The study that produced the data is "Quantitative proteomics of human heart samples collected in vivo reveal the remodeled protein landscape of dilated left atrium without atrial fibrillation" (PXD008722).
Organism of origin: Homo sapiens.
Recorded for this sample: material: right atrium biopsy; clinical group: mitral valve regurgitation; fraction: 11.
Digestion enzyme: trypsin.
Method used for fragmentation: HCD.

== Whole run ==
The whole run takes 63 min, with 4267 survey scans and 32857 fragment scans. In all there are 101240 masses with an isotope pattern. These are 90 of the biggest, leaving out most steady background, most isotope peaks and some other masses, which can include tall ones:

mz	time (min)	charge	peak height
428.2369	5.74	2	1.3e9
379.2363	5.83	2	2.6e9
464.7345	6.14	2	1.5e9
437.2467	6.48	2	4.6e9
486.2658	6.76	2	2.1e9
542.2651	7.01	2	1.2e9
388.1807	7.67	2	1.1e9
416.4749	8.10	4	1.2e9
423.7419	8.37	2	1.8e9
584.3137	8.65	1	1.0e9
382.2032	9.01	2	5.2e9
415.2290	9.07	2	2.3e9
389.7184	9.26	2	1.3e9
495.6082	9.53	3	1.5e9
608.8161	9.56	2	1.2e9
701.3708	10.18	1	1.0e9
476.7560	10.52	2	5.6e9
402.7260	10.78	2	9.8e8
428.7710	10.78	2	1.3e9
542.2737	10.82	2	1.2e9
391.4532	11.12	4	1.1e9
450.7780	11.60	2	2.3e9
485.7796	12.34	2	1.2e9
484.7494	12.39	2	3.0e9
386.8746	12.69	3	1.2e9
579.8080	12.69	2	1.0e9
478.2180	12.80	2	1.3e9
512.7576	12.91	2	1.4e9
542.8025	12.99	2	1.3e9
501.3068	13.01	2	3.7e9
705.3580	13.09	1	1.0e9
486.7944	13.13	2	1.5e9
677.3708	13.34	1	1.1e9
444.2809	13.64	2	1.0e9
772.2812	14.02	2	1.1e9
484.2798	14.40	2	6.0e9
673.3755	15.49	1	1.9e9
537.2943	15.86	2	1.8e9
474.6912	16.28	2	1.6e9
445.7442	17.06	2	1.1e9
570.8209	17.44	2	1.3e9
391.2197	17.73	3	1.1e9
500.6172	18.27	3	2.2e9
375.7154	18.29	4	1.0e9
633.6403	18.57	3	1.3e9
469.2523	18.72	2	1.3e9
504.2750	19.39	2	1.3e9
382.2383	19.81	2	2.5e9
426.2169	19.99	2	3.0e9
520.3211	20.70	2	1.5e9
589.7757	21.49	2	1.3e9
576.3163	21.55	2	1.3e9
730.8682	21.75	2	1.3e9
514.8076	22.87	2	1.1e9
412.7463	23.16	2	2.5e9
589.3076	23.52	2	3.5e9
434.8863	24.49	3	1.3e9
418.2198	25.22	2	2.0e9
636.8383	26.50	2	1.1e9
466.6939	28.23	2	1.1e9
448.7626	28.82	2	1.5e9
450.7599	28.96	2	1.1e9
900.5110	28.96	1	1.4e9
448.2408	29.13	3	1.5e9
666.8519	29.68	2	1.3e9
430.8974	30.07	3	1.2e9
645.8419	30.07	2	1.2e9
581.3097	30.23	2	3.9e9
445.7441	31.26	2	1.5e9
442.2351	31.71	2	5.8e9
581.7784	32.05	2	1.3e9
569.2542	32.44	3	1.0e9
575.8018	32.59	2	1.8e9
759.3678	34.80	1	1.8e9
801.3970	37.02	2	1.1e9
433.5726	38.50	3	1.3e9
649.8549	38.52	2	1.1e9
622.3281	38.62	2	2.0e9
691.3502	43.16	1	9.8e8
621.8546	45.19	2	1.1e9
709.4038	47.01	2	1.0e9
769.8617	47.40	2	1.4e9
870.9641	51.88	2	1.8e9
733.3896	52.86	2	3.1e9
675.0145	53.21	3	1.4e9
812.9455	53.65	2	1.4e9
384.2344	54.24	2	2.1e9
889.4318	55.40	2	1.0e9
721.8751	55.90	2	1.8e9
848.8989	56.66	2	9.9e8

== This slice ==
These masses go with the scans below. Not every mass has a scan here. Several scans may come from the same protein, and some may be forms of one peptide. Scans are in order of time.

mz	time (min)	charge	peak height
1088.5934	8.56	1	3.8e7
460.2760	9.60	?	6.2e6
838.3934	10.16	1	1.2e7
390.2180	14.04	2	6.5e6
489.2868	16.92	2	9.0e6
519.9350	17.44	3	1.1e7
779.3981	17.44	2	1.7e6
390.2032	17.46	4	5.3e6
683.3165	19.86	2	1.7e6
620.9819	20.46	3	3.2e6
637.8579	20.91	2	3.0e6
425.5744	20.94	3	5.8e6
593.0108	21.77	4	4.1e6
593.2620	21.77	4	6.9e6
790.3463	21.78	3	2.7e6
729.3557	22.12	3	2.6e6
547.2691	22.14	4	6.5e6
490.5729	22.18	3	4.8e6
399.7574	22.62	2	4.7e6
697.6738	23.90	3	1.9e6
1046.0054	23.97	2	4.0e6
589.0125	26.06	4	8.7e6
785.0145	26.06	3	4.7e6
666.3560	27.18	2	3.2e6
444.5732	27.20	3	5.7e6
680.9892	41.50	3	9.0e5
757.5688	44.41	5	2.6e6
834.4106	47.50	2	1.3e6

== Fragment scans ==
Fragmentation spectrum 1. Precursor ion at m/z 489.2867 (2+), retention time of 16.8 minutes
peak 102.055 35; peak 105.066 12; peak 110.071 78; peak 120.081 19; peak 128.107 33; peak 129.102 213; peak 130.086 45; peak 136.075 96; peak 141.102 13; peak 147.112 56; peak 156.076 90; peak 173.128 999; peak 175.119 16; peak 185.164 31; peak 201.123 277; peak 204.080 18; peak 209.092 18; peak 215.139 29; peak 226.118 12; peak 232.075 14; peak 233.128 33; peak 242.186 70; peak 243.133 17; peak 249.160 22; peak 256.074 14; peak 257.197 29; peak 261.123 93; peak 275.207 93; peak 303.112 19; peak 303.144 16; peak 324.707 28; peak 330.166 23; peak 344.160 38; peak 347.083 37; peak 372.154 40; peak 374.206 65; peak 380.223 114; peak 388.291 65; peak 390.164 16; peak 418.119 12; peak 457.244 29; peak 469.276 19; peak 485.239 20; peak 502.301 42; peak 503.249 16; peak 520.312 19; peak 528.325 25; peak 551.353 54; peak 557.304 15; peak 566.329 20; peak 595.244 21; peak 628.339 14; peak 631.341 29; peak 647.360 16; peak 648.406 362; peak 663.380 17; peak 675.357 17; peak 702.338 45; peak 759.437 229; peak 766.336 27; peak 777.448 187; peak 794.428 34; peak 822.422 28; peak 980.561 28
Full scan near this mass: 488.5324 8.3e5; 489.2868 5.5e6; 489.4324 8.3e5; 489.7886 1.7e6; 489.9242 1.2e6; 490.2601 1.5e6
Putative peptide: SIEPYLKK [secure]
From: Succinate dehydrogenase [ubiquinone] iron-sulfur subunit, mitochondrial (SDHB, P21912)
Interpreted peaks:
mz,ion
147.11,y1
275.21,y2
388.29,y3
551.35,y4
648.41,y5
324.71,y5^2
777.45,y6
201.12,b2
330.17,b3
129.10,y1-18
130.09,y1-17
257.20,y2-18
759.44,y6-18
380.22,y6-18^2
173.13,a2
215.14,int IE-28
233.13,int PY-28
242.19,int LK
243.13,int IE
261.12,int PY
372.15,int EPY-18
374.21,int PYL
390.16,int EPY
502.30,int PYLK
503.25,int IEPY
102.06,imm. E
136.08,imm. Y
Likely co-fragmented peptide: HAQEELPPPPPQK/3 at m/z 489.92, with y4 469.28, y5 566.33, b5 595.24, y6 663.38

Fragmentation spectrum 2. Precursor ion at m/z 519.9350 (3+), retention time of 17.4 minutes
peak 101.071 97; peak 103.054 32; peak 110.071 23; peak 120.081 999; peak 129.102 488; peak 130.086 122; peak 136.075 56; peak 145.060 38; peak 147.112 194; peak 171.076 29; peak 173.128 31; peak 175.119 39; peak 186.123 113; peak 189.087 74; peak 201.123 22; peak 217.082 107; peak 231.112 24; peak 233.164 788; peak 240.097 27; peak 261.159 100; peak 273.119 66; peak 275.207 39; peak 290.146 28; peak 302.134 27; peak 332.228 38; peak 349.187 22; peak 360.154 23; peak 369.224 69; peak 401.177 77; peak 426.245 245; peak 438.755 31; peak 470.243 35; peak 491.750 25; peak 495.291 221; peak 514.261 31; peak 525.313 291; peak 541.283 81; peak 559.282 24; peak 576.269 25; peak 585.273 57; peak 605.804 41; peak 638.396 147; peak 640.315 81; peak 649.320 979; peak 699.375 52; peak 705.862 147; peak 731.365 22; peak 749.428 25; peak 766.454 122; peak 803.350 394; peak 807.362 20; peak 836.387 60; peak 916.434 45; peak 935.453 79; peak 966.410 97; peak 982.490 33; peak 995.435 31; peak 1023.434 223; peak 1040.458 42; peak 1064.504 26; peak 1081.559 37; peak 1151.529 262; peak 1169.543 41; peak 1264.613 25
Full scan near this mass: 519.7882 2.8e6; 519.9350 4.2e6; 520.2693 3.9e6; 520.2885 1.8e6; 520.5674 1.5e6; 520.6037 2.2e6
Putative peptide: FISEVSREDYGKK [secure]
From: Cardiomyopathy-associated protein 5 (CMYA5, Q8N3K9)
Interpreted peaks:
mz,ion
147.11,y1
275.21,y2
332.23,y3
495.29,y4
982.49,y8
491.75,y8^2
1081.56,y9
541.28,y9^2
605.80,y10^2
649.32,y11^2
705.86,y12^2
261.16,b2
129.10,y1-18
130.09,y1-17
640.32,y11-18^2
233.16,a2
514.26,precursor-17^3
173.13,int IS-28
186.12,int GK
189.09,int SE-28
201.12,int IS
217.08,int SE
349.19,int YGK
120.08,imm. F
136.08,imm. Y
Likely co-fragmented peptide: SGQQIVGPPR/2 at m/z 519.79, with b2 145.06, y1 175.12, b3 273.12, y3 369.22, b4 401.18, y4 426.25, y5 525.31, y6 638.40, y7 766.45

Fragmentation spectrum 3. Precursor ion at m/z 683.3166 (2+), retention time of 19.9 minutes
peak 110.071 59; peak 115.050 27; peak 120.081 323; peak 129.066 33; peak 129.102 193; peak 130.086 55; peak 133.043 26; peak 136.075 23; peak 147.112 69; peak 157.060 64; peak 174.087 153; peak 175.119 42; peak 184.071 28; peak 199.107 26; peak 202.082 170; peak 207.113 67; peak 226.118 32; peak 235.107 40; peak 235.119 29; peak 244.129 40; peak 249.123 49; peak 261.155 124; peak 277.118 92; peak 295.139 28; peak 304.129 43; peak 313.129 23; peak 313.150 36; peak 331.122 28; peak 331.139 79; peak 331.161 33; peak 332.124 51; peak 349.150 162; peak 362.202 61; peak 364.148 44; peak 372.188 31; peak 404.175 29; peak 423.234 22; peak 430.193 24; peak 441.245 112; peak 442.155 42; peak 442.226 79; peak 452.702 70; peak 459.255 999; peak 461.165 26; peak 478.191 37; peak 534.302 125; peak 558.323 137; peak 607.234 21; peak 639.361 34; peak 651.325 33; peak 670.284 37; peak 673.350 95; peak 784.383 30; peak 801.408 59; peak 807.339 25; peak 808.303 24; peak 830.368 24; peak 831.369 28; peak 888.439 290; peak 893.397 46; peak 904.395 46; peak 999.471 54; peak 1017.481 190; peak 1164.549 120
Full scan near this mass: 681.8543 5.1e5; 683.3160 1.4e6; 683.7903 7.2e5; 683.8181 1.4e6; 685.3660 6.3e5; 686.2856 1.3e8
Putative peptide: NSFESQDVPTNK [secure]
From: Cardiomyopathy-associated protein 5 (CMYA5, Q8N3K9)
Interpreted peaks:
mz,ion
147.11,y1
261.16,y2
362.20,y3
459.26,y4
558.32,y5
673.35,y6
801.41,y7
888.44,y8
1017.48,y9
1164.55,y10
202.08,b2
349.15,b3
478.19,b4
808.30,b7
129.10,y1-18
130.09,y1-17
244.13,y2-17
441.25,y4-18
442.23,y4-17
784.38,y7-17
999.47,y9-18
184.07,b2-18
331.14,b3-18
332.12,b3-17
461.17,b4-17
174.09,a2
199.11,int PT
207.11,int SF-28
235.11,int SF
249.12,int FE-28
277.12,int FE
295.14,int PTN-18
313.15,int PTN
331.12,int SQD
364.15,int SFE
430.19,int SQDV
120.08,imm. F

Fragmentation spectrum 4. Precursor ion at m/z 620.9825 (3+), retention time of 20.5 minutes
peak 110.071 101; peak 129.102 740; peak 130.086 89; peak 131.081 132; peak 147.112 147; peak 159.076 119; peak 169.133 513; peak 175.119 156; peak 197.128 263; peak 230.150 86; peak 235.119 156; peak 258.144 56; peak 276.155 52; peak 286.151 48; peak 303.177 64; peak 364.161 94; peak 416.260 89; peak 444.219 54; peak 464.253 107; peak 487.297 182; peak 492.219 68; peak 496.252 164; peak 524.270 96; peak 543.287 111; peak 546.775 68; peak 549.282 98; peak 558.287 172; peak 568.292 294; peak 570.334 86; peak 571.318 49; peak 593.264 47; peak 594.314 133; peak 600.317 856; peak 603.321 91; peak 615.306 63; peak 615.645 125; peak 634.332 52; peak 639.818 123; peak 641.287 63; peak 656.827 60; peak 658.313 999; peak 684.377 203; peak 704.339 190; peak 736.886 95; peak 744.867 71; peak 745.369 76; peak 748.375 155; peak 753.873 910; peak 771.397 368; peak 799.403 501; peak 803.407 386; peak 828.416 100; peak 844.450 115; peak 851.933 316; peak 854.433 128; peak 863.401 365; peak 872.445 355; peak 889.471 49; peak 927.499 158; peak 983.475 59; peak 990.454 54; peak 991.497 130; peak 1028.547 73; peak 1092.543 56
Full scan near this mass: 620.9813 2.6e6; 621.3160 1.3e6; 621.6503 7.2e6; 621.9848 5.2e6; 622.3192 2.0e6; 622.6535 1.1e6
Putative peptide: ASPVVEERPEKDFTEK [secure]
From: Isoform 4 of Leucine-rich repeat flightless-interacting protein 1 (LRRFIP1, Q32MZ4-4)
Interpreted peaks:
mz,ion
147.11,y1
276.16,y2
524.27,y4
639.82,y10^2
704.34,y11^2
753.87,y12^2
803.41,y13^2
851.93,y14^2
568.29,y14^3
159.08,b2
129.10,y1-18
130.09,y1-17
258.14,y2-18
744.87,y12-18^2
131.08,a2
615.31,precursor-17^3
615.65,precursor-17^3 iso1
745.37,y12-18^2 iso1

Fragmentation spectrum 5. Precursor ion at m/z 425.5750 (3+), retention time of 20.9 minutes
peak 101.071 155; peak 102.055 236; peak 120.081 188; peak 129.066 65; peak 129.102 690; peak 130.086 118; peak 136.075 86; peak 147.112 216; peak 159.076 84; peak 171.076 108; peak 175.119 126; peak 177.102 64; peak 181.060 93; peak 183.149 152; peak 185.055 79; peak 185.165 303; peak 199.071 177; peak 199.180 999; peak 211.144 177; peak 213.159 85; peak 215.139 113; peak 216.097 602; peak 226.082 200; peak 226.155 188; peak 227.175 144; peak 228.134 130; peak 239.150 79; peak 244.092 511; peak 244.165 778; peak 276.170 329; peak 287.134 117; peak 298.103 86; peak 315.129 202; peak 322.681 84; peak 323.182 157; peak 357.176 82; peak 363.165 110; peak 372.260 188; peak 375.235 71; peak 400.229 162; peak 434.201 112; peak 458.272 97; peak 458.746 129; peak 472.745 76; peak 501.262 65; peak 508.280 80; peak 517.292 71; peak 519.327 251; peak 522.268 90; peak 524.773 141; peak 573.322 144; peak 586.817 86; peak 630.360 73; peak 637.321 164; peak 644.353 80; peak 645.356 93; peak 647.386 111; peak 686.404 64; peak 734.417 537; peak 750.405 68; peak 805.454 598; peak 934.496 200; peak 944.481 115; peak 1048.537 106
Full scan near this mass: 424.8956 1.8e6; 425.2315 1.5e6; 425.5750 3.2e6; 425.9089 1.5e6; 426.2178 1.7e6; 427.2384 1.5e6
Putative peptide: IINEASQFKPK [secure]
From: Cardiomyopathy-associated protein 5 (CMYA5, Q8N3K9)
Interpreted peaks:
mz,ion
147.11,y1
244.17,y2
372.26,y3
519.33,y4
647.39,y5
734.42,y6
805.45,y7
934.50,y8
1048.54,y9
524.77,y9^2
227.18,b2
129.10,y1-18
130.09,y1-17
226.16,y2-18
630.36,y5-17
458.75,y8-18^2
199.18,a2
287.13,int ASQ
315.13,int NEA
357.18,int INE
363.17,int SQF
434.20,int ASQF
101.07,imm. Q
102.06,imm. E
120.08,imm. F

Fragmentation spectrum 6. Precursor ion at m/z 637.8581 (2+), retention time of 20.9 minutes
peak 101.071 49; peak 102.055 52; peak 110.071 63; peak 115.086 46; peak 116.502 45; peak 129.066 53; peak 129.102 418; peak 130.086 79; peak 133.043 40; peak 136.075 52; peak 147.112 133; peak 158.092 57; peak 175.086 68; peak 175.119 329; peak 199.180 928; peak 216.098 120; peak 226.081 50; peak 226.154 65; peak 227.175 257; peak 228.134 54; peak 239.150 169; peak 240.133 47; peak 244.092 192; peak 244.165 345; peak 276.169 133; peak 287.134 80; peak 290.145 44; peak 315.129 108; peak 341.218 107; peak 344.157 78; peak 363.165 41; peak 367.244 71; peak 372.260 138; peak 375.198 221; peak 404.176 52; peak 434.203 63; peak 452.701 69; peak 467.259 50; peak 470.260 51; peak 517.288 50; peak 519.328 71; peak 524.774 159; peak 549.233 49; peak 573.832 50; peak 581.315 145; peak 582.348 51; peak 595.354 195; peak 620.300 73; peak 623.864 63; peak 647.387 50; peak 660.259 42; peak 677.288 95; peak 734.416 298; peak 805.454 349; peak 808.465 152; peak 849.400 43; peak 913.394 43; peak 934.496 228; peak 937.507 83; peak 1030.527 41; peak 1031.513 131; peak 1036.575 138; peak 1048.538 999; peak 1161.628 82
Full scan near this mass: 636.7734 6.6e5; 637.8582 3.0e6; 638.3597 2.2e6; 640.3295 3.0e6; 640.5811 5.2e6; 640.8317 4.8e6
The same neutral mass as scan 5, at another charge and at about the same time. Shared peaks include that scan's y3, y4, y5, y6, y7, y8, y9 and y9^2.
Putative peptide: IINEASQFKPK [secure]
From: Cardiomyopathy-associated protein 5 (CMYA5, Q8N3K9)
Interpreted peaks:
mz,ion
147.11,y1
244.17,y2
372.26,y3
519.33,y4
647.39,y5
734.42,y6
805.45,y7
934.50,y8
1048.54,y9
524.77,y9^2
1161.63,y10
581.32,y10^2
227.18,b2
341.22,b3
470.26,b4
129.10,y1-18
130.09,y1-17
226.15,y2-18
1030.53,y9-18
1031.51,y9-17
199.18,a2
216.10,int SQ
226.08,int NE-18
228.13,int IN
244.09,int NE
276.17,int FK
287.13,int ASQ
315.13,int NEA
363.17,int SQF
434.20,int ASQF
101.07,imm. Q
102.06,imm. E

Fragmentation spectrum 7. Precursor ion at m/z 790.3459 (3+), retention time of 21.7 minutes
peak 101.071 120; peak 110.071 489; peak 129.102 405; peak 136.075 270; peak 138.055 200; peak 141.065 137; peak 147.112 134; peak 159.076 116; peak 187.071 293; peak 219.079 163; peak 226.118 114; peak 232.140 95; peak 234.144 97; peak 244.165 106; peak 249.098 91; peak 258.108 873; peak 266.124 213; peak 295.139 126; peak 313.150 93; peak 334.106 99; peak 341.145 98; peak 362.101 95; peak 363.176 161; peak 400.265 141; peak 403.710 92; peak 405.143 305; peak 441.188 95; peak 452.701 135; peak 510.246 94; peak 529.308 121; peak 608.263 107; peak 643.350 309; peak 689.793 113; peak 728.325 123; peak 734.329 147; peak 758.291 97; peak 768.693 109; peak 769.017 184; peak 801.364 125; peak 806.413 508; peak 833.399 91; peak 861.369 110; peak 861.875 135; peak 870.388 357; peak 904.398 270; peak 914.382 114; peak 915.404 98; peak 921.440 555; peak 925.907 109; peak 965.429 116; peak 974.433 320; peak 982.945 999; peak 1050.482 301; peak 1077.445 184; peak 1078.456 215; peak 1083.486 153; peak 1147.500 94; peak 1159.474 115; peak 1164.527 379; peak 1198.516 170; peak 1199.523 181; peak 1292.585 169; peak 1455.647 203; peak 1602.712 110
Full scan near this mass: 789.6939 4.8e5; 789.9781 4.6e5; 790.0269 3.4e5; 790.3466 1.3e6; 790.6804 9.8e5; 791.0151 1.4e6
Putative peptide: ADAM[+15.9949]PQHFYQNEDYNERPK [secure]
From: Cardiomyopathy-associated protein 5 (CMYA5, Q8N3K9)
Interpreted peaks:
mz,ion
147.11,y1
244.17,y2
400.27,y3
529.31,y4
643.35,y5
806.41,y6
403.71,y6^2
921.44,y7
1050.48,y8
1164.53,y9
1292.59,y10
1455.65,y11
728.33,y11^2
1602.71,y12
870.39,y13^2
982.95,y15^2
187.07,b2
258.11,b3
405.14,b4
914.38,b8
1077.45,b9
129.10,y1-18
1147.50,y9-17
861.88,y13-17^2
925.91,y14-17^2
974.43,y15-17^2
341.15,b4-64
159.08,a2
769.02,precursor-64^3
219.08,int AM[+15.9949]
226.12,int PQ
266.12,int QH
334.11,int DAM[+15.9949]
363.18,int PQH
510.25,int PQHF
801.36,int PQHFYQ
101.07,imm. Q
110.07,imm. H
136.08,imm. Y
1078.46,b9 iso1

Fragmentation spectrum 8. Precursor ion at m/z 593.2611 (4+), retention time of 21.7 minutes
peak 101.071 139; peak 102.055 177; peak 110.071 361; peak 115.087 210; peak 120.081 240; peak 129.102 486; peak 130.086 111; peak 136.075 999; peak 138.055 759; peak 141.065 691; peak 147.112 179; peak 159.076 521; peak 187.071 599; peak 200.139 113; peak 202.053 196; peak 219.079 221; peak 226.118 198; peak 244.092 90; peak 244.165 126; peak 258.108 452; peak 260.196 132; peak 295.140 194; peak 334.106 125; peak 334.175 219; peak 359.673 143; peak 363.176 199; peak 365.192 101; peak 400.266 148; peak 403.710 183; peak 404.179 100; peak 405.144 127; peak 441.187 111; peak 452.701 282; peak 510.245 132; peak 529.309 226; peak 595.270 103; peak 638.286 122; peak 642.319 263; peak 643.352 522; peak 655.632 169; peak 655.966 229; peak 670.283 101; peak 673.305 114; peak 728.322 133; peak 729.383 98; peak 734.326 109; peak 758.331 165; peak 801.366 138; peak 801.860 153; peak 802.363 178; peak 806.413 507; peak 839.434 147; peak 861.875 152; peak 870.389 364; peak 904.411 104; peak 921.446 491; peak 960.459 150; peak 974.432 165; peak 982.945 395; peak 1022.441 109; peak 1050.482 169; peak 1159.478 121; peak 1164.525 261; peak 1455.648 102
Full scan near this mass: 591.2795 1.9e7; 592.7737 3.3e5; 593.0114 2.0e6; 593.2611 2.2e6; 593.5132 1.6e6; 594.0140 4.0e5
Putative peptide: ADAM[+15.9949]PQHFYQNEDYNERPK selected as M+1 [secure]
From: Cardiomyopathy-associated protein 5 (CMYA5, Q8N3K9)
Interpreted peaks:
mz,ion
147.11,y1
244.17,y2
400.27,y3
529.31,y4
643.35,y5
806.41,y6
403.71,y6^2
921.45,y7
1050.48,y8
1164.53,y9
1455.65,y11
728.32,y11^2
801.86,y12^2
870.39,y13^2
982.95,y15^2
655.63,y15^3
187.07,b2
258.11,b3
405.14,b4
129.10,y1-18
130.09,y1-17
904.41,y7-17
638.29,y10-17^2
861.88,y13-17^2
974.43,y15-17^2
159.08,a2
219.08,int AM[+15.9949]
226.12,int PQ
244.09,int NE
334.11,int DAM[+15.9949]
363.18,int PQH
510.25,int PQHF
673.31,int PQHFY
801.37,int PQHFYQ
101.07,imm. Q
102.06,imm. E
110.07,imm. H
120.08,imm. F
136.08,imm. Y
655.97,y15^3 iso1
802.36,y12^2 iso1

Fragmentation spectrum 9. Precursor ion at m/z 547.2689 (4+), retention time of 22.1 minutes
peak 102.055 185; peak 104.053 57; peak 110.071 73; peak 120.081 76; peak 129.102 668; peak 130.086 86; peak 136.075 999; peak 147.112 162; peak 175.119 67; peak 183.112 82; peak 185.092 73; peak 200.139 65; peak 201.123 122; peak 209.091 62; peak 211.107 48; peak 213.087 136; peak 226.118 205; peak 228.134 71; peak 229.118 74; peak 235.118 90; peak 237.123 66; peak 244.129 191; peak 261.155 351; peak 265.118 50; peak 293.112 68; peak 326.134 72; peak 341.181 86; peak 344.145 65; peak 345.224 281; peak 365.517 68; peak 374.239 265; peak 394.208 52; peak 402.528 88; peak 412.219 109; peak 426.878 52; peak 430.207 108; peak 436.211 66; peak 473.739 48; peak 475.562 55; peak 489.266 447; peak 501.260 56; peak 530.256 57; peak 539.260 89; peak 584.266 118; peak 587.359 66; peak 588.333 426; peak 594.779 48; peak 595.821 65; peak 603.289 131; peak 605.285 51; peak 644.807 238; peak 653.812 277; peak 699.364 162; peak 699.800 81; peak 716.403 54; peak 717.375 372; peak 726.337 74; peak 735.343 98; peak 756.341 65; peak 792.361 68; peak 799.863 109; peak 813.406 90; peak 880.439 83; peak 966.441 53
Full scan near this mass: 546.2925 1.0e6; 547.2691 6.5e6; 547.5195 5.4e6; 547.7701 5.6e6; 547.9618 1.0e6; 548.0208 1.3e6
Putative peptide: PDKAGDKPHMQTYEVDLNK [secure]
From: Succinate dehydrogenase [ubiquinone] iron-sulfur subunit, mitochondrial (SDHB, P21912)
Interpreted peaks:
mz,ion
147.11,y1
261.16,y2
374.24,y3
489.27,y4
588.33,y5
717.38,y6
880.44,y7
213.09,b2
341.18,b3
412.22,b4
584.27,b6
473.74,b9^2
539.26,b10^2
603.29,b11^2
402.53,b11^3
653.81,b12^2
436.21,b12^3
735.34,b13^2
799.86,b14^2
129.10,y1-18
130.09,y1-17
244.13,y2-17
699.36,y6-18
394.21,b4-18
226.12,b5-18^2
530.26,b10-18^2
594.78,b11-17^2
644.81,b12-18^2
726.34,b13-18^2
185.09,a2
200.14,int KA
201.12,int EV-28
211.11,int EV-18
228.13,int LN
229.12,int EV
235.12,int PH
237.12,int TY-28
265.12,int TY
293.11,int YE
326.13,int EVD-18
344.15,int EVD
102.06,imm. E
104.05,imm. M
110.07,imm. H
136.08,imm. Y

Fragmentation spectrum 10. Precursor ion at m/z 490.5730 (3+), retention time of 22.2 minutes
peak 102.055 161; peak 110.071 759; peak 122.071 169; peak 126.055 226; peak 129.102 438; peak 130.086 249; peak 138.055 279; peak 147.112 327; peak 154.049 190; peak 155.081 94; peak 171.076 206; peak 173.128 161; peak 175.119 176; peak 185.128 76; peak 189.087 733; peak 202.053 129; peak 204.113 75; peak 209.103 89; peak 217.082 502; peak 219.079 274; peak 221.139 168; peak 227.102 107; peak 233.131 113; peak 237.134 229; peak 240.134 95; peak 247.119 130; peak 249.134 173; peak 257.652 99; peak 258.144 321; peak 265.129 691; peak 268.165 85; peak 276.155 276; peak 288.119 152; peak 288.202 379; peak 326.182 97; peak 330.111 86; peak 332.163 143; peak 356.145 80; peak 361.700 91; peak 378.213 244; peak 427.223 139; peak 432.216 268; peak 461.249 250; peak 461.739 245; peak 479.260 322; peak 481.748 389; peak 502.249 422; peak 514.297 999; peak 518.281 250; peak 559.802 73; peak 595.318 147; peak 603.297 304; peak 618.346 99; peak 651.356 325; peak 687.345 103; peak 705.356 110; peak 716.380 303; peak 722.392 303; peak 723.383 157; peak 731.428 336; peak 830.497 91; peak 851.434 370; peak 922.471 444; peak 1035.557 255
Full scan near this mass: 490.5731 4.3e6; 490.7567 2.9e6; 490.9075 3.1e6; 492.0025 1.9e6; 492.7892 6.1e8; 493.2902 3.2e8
Putative peptide: SEAM[+15.9949]LAEAHPEIR [secure]
From: Cardiomyopathy-associated protein 5 (CMYA5, Q8N3K9)
Interpreted peaks:
mz,ion
175.12,y1
288.20,y2
514.30,y4
257.65,y4^2
651.36,y5
326.18,y5^2
722.39,y6
361.70,y6^2
851.43,y7
922.47,y8
461.74,y8^2
1035.56,y9
518.28,y9^2
217.08,b2
288.12,b3
189.09,a2
332.16,int AM[+15.9949]L
102.06,imm. E
110.07,imm. H

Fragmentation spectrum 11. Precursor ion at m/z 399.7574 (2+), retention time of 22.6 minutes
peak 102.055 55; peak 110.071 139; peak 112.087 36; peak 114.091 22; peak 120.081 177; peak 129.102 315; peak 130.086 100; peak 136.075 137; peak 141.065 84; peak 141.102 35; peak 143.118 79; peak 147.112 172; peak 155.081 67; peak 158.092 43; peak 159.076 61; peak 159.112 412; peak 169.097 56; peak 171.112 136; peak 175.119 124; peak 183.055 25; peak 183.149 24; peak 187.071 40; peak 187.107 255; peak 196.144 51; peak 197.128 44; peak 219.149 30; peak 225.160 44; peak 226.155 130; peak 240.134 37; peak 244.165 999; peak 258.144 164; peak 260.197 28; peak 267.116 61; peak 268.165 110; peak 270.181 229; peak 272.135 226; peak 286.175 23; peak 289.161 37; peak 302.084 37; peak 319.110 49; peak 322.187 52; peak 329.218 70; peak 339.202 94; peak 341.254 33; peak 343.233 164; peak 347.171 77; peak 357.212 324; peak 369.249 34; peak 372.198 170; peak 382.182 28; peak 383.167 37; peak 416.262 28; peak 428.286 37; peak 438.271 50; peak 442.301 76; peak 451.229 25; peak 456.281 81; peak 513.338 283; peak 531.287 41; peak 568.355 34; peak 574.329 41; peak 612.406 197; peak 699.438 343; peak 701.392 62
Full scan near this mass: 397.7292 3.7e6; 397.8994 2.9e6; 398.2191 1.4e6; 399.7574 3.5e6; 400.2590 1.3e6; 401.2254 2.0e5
Putative peptide: VSVAVVPK [secure]
From: Inositol 1,4,5-triphosphate receptor associated 1 (IRAG1, Q9Y6F6)
Interpreted peaks:
mz,ion
147.11,y1
244.17,y2
343.23,y3
442.30,y4
513.34,y5
612.41,y6
699.44,y7
187.11,b2
286.18,b3
357.21,b4
456.28,b5
129.10,y1-18
130.09,y1-17
226.16,y2-18
169.10,b2-18
268.17,b3-18
339.20,b4-18
438.27,b5-18
159.11,a2
329.22,a4
428.29,a5
143.12,int VA-28
171.11,int VA
197.13,int VP
240.13,int SVA-18
258.14,int SVA
270.18,int VAV
369.25,int VAVV

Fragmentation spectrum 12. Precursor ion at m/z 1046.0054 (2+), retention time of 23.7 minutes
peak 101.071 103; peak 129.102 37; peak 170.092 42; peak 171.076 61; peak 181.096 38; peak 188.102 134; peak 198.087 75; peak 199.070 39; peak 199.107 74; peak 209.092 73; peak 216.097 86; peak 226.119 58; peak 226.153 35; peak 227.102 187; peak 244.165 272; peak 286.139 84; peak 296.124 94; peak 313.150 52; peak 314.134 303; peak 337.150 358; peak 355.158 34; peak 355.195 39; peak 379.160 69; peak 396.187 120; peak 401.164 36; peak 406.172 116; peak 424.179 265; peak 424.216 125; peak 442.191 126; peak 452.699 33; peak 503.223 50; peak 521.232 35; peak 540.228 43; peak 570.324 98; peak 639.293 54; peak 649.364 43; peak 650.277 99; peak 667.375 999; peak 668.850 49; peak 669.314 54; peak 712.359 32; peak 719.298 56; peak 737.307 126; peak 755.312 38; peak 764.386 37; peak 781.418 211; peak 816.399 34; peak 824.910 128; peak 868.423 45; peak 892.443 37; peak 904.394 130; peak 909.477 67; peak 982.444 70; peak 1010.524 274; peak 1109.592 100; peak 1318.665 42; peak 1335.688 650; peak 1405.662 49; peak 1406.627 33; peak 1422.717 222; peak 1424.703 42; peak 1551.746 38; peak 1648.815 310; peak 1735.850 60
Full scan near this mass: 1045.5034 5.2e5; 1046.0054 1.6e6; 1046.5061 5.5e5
Putative peptide: EPQSPESPEVTQNPPTQPK selected as M+1 [secure]
From: Cardiomyopathy-associated protein 5 (CMYA5, Q8N3K9)
Interpreted peaks:
mz,ion
244.17,y2
570.32,y5
667.38,y6
781.42,y7
909.48,y8
1010.52,y9
1109.59,y10
1335.69,y12
1422.72,y13
1551.75,y14
1648.82,y15
824.91,y15^2
1735.85,y16
868.42,y16^2
227.10,b2
355.16,b3
442.19,b4
755.31,b7
129.10,y1-18
226.15,y2-18
355.20,y3-17
649.36,y6-18
764.39,y7-17
892.44,y8-17
1318.67,y12-17
816.40,y15-17^2
209.09,b2-18
337.15,b3-18
424.18,b4-18
521.23,b5-18
650.28,b6-18
737.31,b7-18
199.11,a2
188.10,int QS-28
198.09,int QS-18
216.10,int QS
226.12,int PQ
296.12,int SPE-18
313.15,int PQS
314.13,int SPE
401.16,int SPES
424.22,int PPTQ
540.23,int PESPE
639.29,int PESPEV
669.31,int PEVTQN
101.07,imm. Q

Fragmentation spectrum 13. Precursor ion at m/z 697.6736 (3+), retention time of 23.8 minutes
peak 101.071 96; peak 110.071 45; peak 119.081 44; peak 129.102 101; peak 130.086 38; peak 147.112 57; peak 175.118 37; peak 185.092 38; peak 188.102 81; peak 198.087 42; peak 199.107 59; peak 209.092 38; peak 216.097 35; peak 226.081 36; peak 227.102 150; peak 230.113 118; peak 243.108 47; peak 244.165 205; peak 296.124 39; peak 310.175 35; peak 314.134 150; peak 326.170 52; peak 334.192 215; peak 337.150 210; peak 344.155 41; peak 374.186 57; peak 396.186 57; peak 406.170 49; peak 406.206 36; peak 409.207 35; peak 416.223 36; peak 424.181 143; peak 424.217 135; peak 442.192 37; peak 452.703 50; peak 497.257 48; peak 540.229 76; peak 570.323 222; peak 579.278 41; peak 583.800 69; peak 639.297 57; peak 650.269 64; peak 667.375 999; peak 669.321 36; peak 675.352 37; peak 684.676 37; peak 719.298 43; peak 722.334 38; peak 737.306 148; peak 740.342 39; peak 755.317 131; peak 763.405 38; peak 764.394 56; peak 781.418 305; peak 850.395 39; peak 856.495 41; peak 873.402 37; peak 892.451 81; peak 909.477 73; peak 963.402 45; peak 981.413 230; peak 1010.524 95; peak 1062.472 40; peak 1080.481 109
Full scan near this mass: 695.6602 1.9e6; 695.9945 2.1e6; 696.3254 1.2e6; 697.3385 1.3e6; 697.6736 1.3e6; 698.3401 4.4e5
Putative peptide: EPQSPESPEVTQNPPTQPK selected as M+1 [secure]
From: Cardiomyopathy-associated protein 5 (CMYA5, Q8N3K9)
Interpreted peaks:
mz,ion
147.11,y1
244.17,y2
570.32,y5
667.38,y6
334.19,y6^2
781.42,y7
909.48,y8
1010.52,y9
227.10,b2
442.19,b4
755.32,b7
981.41,b9
1080.48,b10
129.10,y1-18
130.09,y1-17
763.41,y7-18
764.39,y7-17
892.45,y8-17
497.26,y9-17^2
209.09,b2-18
337.15,b3-18
424.18,b4-18
737.31,b7-18
963.40,b9-18
1062.47,b10-18
199.11,a2
185.09,int SP
188.10,int QS-28
198.09,int QS-18
216.10,int QS
230.11,int TQ
243.11,int QN
296.12,int SPE-18
314.13,int SPE
326.17,int PEV
344.16,int TQN
424.22,int PPTQ
540.23,int PESPE
639.30,int PESPEV
669.32,int PEVTQN
101.07,imm. Q

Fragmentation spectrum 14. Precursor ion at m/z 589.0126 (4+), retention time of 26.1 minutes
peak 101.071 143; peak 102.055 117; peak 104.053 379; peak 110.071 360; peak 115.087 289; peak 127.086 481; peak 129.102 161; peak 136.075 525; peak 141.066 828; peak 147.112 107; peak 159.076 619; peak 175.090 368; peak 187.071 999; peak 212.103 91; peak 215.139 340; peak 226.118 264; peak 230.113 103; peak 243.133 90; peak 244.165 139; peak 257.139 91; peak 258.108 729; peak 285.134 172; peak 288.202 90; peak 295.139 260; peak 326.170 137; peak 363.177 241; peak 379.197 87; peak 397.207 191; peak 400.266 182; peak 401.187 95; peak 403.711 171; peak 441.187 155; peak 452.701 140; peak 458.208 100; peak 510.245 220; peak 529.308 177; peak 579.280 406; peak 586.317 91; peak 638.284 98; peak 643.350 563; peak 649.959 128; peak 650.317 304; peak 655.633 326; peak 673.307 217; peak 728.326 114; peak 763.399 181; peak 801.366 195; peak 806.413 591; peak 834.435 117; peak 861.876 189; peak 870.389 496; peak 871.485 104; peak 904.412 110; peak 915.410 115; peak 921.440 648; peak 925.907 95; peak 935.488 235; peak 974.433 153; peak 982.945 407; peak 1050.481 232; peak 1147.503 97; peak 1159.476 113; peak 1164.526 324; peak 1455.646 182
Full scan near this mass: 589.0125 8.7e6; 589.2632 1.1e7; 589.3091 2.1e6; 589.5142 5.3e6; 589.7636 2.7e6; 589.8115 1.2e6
Compared with scan 7, this peptide measures about 15.99 Da lighter. Shared peaks include scan 7's y6^2, y7, y8, y9, y11, y11^2, y13^2 and y15^2.
Putative peptide: ADAMPQHFYQNEDYNERPK [secure]
From: Cardiomyopathy-associated protein 5 (CMYA5, Q8N3K9)
Interpreted peaks:
mz,ion
147.11,y1
244.17,y2
400.27,y3
529.31,y4
643.35,y5
806.41,y6
403.71,y6^2
921.44,y7
1050.48,y8
1164.53,y9
1455.65,y11
728.33,y11^2
870.39,y13^2
982.95,y15^2
655.63,y15^3
187.07,b2
258.11,b3
129.10,y1-18
904.41,y7-17
1147.50,y9-17
638.28,y10-17^2
861.88,y13-17^2
925.91,y14-17^2
974.43,y15-17^2
441.19,b8-17^2
159.08,a2
230.11,a3
226.12,int PQ
257.14,int HF-28
285.13,int HF
363.18,int PQH
510.25,int PQHF
673.31,int PQHFY
801.37,int PQHFYQ
101.07,imm. Q
102.06,imm. E
104.05,imm. M
110.07,imm. H
136.08,imm. Y
Likely co-fragmented peptide: EITALAPSTM[+15.9949]K/2 at m/z 589.31, with b2 243.13, y5 579.28, y6 650.32, y7 763.40, y8 834.44, y9 935.49

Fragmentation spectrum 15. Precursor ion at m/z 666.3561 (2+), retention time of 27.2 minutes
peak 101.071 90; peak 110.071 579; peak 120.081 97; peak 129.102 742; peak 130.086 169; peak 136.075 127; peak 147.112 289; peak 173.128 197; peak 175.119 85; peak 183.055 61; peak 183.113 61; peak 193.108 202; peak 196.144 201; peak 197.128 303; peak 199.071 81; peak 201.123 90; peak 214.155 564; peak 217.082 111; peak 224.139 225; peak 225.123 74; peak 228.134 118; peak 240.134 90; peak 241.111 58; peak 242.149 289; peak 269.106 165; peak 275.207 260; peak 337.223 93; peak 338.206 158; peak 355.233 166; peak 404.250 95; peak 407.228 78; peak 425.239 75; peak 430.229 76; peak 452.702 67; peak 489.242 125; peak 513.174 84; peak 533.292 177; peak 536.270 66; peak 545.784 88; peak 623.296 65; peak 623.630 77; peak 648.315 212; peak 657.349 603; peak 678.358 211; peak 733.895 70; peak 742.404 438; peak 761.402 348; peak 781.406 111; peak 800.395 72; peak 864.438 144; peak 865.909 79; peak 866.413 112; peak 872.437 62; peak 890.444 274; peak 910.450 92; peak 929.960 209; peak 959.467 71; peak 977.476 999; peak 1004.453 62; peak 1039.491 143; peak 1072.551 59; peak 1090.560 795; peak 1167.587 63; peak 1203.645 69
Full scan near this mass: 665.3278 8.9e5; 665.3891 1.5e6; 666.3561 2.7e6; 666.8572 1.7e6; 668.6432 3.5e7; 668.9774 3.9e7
Putative peptide: QLLSELDEEKK [secure]
From: SH3 domain-containing kinase-binding protein 1 (SH3KBP1, Q96B97)
Interpreted peaks:
mz,ion
147.11,y1
275.21,y2
404.25,y3
533.29,y4
648.32,y5
761.40,y6
890.44,y7
977.48,y8
489.24,y8^2
1090.56,y9
545.78,y9^2
1203.65,y10
242.15,b2
355.23,b3
129.10,y1-18
130.09,y1-17
872.44,y7-18
959.47,y8-18
1072.55,y9-18
224.14,b2-18
225.12,b2-17
337.22,b3-18
338.21,b3-17
425.24,b4-17
781.41,b7-18
910.45,b8-18
1039.49,b9-18
1167.59,b10-18
101.07,a1
214.16,a2
657.35,precursor-18^2
173.13,int LS-28
183.11,int LS-18
199.07,int SE-18
201.12,int LS
217.08,int SE

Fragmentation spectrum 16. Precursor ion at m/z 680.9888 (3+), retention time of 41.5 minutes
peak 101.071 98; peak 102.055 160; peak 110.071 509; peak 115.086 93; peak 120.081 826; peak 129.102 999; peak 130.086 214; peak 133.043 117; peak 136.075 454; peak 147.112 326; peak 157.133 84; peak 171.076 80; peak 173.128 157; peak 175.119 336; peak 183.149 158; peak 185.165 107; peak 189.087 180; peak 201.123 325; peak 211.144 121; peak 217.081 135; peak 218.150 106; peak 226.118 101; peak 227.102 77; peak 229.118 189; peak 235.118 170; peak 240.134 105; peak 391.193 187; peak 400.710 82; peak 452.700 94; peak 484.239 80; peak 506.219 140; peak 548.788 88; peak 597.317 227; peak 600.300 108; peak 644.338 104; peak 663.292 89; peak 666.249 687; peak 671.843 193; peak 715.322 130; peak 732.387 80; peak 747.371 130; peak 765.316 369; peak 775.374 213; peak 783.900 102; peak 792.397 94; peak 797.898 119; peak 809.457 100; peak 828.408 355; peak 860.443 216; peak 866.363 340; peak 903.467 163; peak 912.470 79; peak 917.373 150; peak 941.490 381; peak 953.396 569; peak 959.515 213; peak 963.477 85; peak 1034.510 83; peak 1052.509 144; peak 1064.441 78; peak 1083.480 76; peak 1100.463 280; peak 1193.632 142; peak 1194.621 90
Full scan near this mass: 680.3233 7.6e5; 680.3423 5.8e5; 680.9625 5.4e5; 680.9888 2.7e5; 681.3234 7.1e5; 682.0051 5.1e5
Putative peptide: VEDKQDLLFSTVC[+57.0215]DSER [secure]
From: Cardiomyopathy-associated protein 5 (CMYA5, Q8N3K9)
Interpreted peaks:
mz,ion
175.12,y1
391.19,y3
506.22,y4
666.25,y5
765.32,y6
866.36,y7
953.40,y8
1100.46,y9
229.12,b2
600.30,b5
715.32,b6
828.41,b7
941.49,b8
201.12,a2
101.07,imm. Q
102.06,imm. E
120.08,imm. F
133.04,imm. C(cam)

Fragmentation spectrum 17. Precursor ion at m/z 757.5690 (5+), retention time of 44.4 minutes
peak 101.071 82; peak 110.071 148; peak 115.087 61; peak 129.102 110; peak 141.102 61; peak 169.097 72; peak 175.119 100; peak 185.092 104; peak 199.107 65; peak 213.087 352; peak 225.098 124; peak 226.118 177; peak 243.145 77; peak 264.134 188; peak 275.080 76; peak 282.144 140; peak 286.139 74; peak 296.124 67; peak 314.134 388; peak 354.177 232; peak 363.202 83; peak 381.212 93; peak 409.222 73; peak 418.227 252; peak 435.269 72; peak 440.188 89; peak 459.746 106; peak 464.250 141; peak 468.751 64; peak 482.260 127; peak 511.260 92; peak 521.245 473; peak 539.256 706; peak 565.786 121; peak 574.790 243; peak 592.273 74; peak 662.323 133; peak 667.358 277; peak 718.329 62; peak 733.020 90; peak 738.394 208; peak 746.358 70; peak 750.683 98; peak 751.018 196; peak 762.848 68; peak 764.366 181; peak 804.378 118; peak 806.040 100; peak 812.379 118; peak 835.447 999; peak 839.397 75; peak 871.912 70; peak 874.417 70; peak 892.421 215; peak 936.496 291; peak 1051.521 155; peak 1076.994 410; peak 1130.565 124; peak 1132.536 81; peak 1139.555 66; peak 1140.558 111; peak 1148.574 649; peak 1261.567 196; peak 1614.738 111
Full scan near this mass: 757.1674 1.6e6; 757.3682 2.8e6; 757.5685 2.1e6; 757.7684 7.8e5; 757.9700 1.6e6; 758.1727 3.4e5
Putative peptide: HSQSVPQQPEDEAKPHEVEPPSVTPDTPATMFLR selected as M+2 [probable]
From: Cardiomyopathy-associated protein 5 (CMYA5, Q8N3K9)
Interpreted peaks:
mz,ion
175.12,y1
435.27,y3
667.36,y5
738.39,y6
835.45,y7
418.23,y7^2
936.50,y8
468.75,y8^2
1051.52,y9
1148.57,y10
574.79,y10^2
225.10,b2
440.19,b4
539.26,b5
764.37,b7
892.42,b8
521.25,b14^3
1076.99,b19^2
718.33,b19^3
750.68,b20^3
409.22,y7-18^2
459.75,y8-18^2
1130.57,y10-18
565.79,y10-18^2
746.36,b7-18
874.42,b8-18
511.26,a5
141.10,int PA-28
169.10,int PA
185.09,int PS
199.11,int TP
213.09,int PD
226.12,int PQ
264.13,int PPS-18
282.14,int PPS
296.12,int TPD-18
314.13,int TPD
354.18,int PQQ
381.21,int PPSV
482.26,int PPSVT
592.27,int PHEVE
101.07,imm. Q
110.07,imm. H
751.02,b20^3 iso1

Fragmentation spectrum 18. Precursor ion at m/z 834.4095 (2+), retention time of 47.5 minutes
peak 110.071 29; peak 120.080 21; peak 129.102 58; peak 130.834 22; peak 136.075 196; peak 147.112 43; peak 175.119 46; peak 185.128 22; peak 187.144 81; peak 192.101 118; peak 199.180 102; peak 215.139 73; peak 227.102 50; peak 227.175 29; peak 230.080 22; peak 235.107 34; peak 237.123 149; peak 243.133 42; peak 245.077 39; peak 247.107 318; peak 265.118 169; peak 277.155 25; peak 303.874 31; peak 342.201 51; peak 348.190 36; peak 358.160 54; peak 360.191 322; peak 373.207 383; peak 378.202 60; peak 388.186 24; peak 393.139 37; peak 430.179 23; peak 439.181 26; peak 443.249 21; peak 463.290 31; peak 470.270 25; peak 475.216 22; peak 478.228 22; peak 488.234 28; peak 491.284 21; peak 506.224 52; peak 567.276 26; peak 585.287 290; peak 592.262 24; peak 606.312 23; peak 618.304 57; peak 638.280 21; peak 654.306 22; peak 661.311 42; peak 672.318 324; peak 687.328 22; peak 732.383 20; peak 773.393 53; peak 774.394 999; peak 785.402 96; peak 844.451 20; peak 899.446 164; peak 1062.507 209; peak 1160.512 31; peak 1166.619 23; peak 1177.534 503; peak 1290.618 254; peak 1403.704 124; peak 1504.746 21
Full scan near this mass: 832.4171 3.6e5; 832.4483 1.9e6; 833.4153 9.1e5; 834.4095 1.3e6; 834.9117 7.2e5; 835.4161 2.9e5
Putative peptide: YTLIDYNISPDPEK [secure]
From: Cardiomyopathy-associated protein 5 (CMYA5, Q8N3K9)
Interpreted peaks:
mz,ion
147.11,y1
373.21,y3
488.23,y4
585.29,y5
672.32,y6
785.40,y7
899.45,y8
1062.51,y9
1177.53,y10
1290.62,y11
1403.70,y12
1504.75,y13
265.12,b2
378.20,b3
491.28,b4
606.31,b5
129.10,y1-18
567.28,y5-18
654.31,y6-18
1160.51,y10-17
247.11,b2-18
360.19,b3-18
237.12,a2
463.29,a4
187.14,int TL-28
199.18,int LI-28
215.14,int TL
227.10,int PE
227.18,int LI
342.20,int LID
393.14,int DYN
439.18,int PDPE
443.25,int TLID
478.23,int YNIS
506.22,int IDYN
136.08,imm. Y

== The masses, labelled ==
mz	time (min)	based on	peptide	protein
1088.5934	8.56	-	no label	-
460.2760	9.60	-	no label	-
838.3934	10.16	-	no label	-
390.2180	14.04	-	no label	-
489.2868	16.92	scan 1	SIEPYLKK	SDHB
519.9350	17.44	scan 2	FISEVSREDYGKK	CMYA5
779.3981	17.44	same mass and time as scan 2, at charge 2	FISEVSREDYGKK	CMYA5
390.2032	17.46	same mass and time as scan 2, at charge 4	FISEVSREDYGKK	CMYA5
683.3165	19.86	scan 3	NSFESQDVPTNK	CMYA5
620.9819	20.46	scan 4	ASPVVEERPEKDFTEK	LRRFIP1
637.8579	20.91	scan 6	IINEASQFKPK	CMYA5
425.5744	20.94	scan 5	IINEASQFKPK	CMYA5
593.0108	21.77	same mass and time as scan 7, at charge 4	ADAM[+15.9949]PQHFYQNEDYNERPK	CMYA5
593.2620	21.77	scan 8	ADAM[+15.9949]PQHFYQNEDYNERPK selected as M+1	CMYA5
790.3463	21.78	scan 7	ADAM[+15.9949]PQHFYQNEDYNERPK	CMYA5
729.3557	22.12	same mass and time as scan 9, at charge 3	PDKAGDKPHMQTYEVDLNK	SDHB
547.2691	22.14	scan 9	PDKAGDKPHMQTYEVDLNK	SDHB
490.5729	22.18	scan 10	SEAM[+15.9949]LAEAHPEIR	CMYA5
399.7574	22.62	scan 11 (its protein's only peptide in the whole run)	VSVAVVPK	IRAG1 (rests on one peptide)
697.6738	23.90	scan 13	EPQSPESPEVTQNPPTQPK selected as M+1	CMYA5
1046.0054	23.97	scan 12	EPQSPESPEVTQNPPTQPK selected as M+1	CMYA5
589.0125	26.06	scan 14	ADAMPQHFYQNEDYNERPK	CMYA5
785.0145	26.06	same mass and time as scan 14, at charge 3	ADAMPQHFYQNEDYNERPK	CMYA5
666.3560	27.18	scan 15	QLLSELDEEKK	SH3KBP1
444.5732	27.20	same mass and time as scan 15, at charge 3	QLLSELDEEKK	SH3KBP1
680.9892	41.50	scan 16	VEDKQDLLFSTVC[+57.0215]DSER	CMYA5
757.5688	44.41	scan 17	HSQSVPQQPEDEAKPHEVEPPSVTPDTPATMFLR selected as M+2	CMYA5
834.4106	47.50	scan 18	YTLIDYNISPDPEK	CMYA5

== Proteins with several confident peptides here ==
- Scans 1 and 9: 2 peptides of Succinate dehydrogenase [ubiquinone] iron-sulfur subunit, mitochondrial (SDHB, P21912). These scans cover residues 49-67 and 152-159 of its 280 residues.
- Scans 2, 3, 5, 6, 7, 8, 10, 12, 13, 14, 16, 17 and 18: 9 peptides of Cardiomyopathy-associated protein 5 (CMYA5, Q8N3K9). These scans cover residues 154-165, 359-392, 815-825, 1491-1507, 2142-2160, 2280-2292, 2510-2528, 2598-2610 and 3056-3069 of its 4069 residues.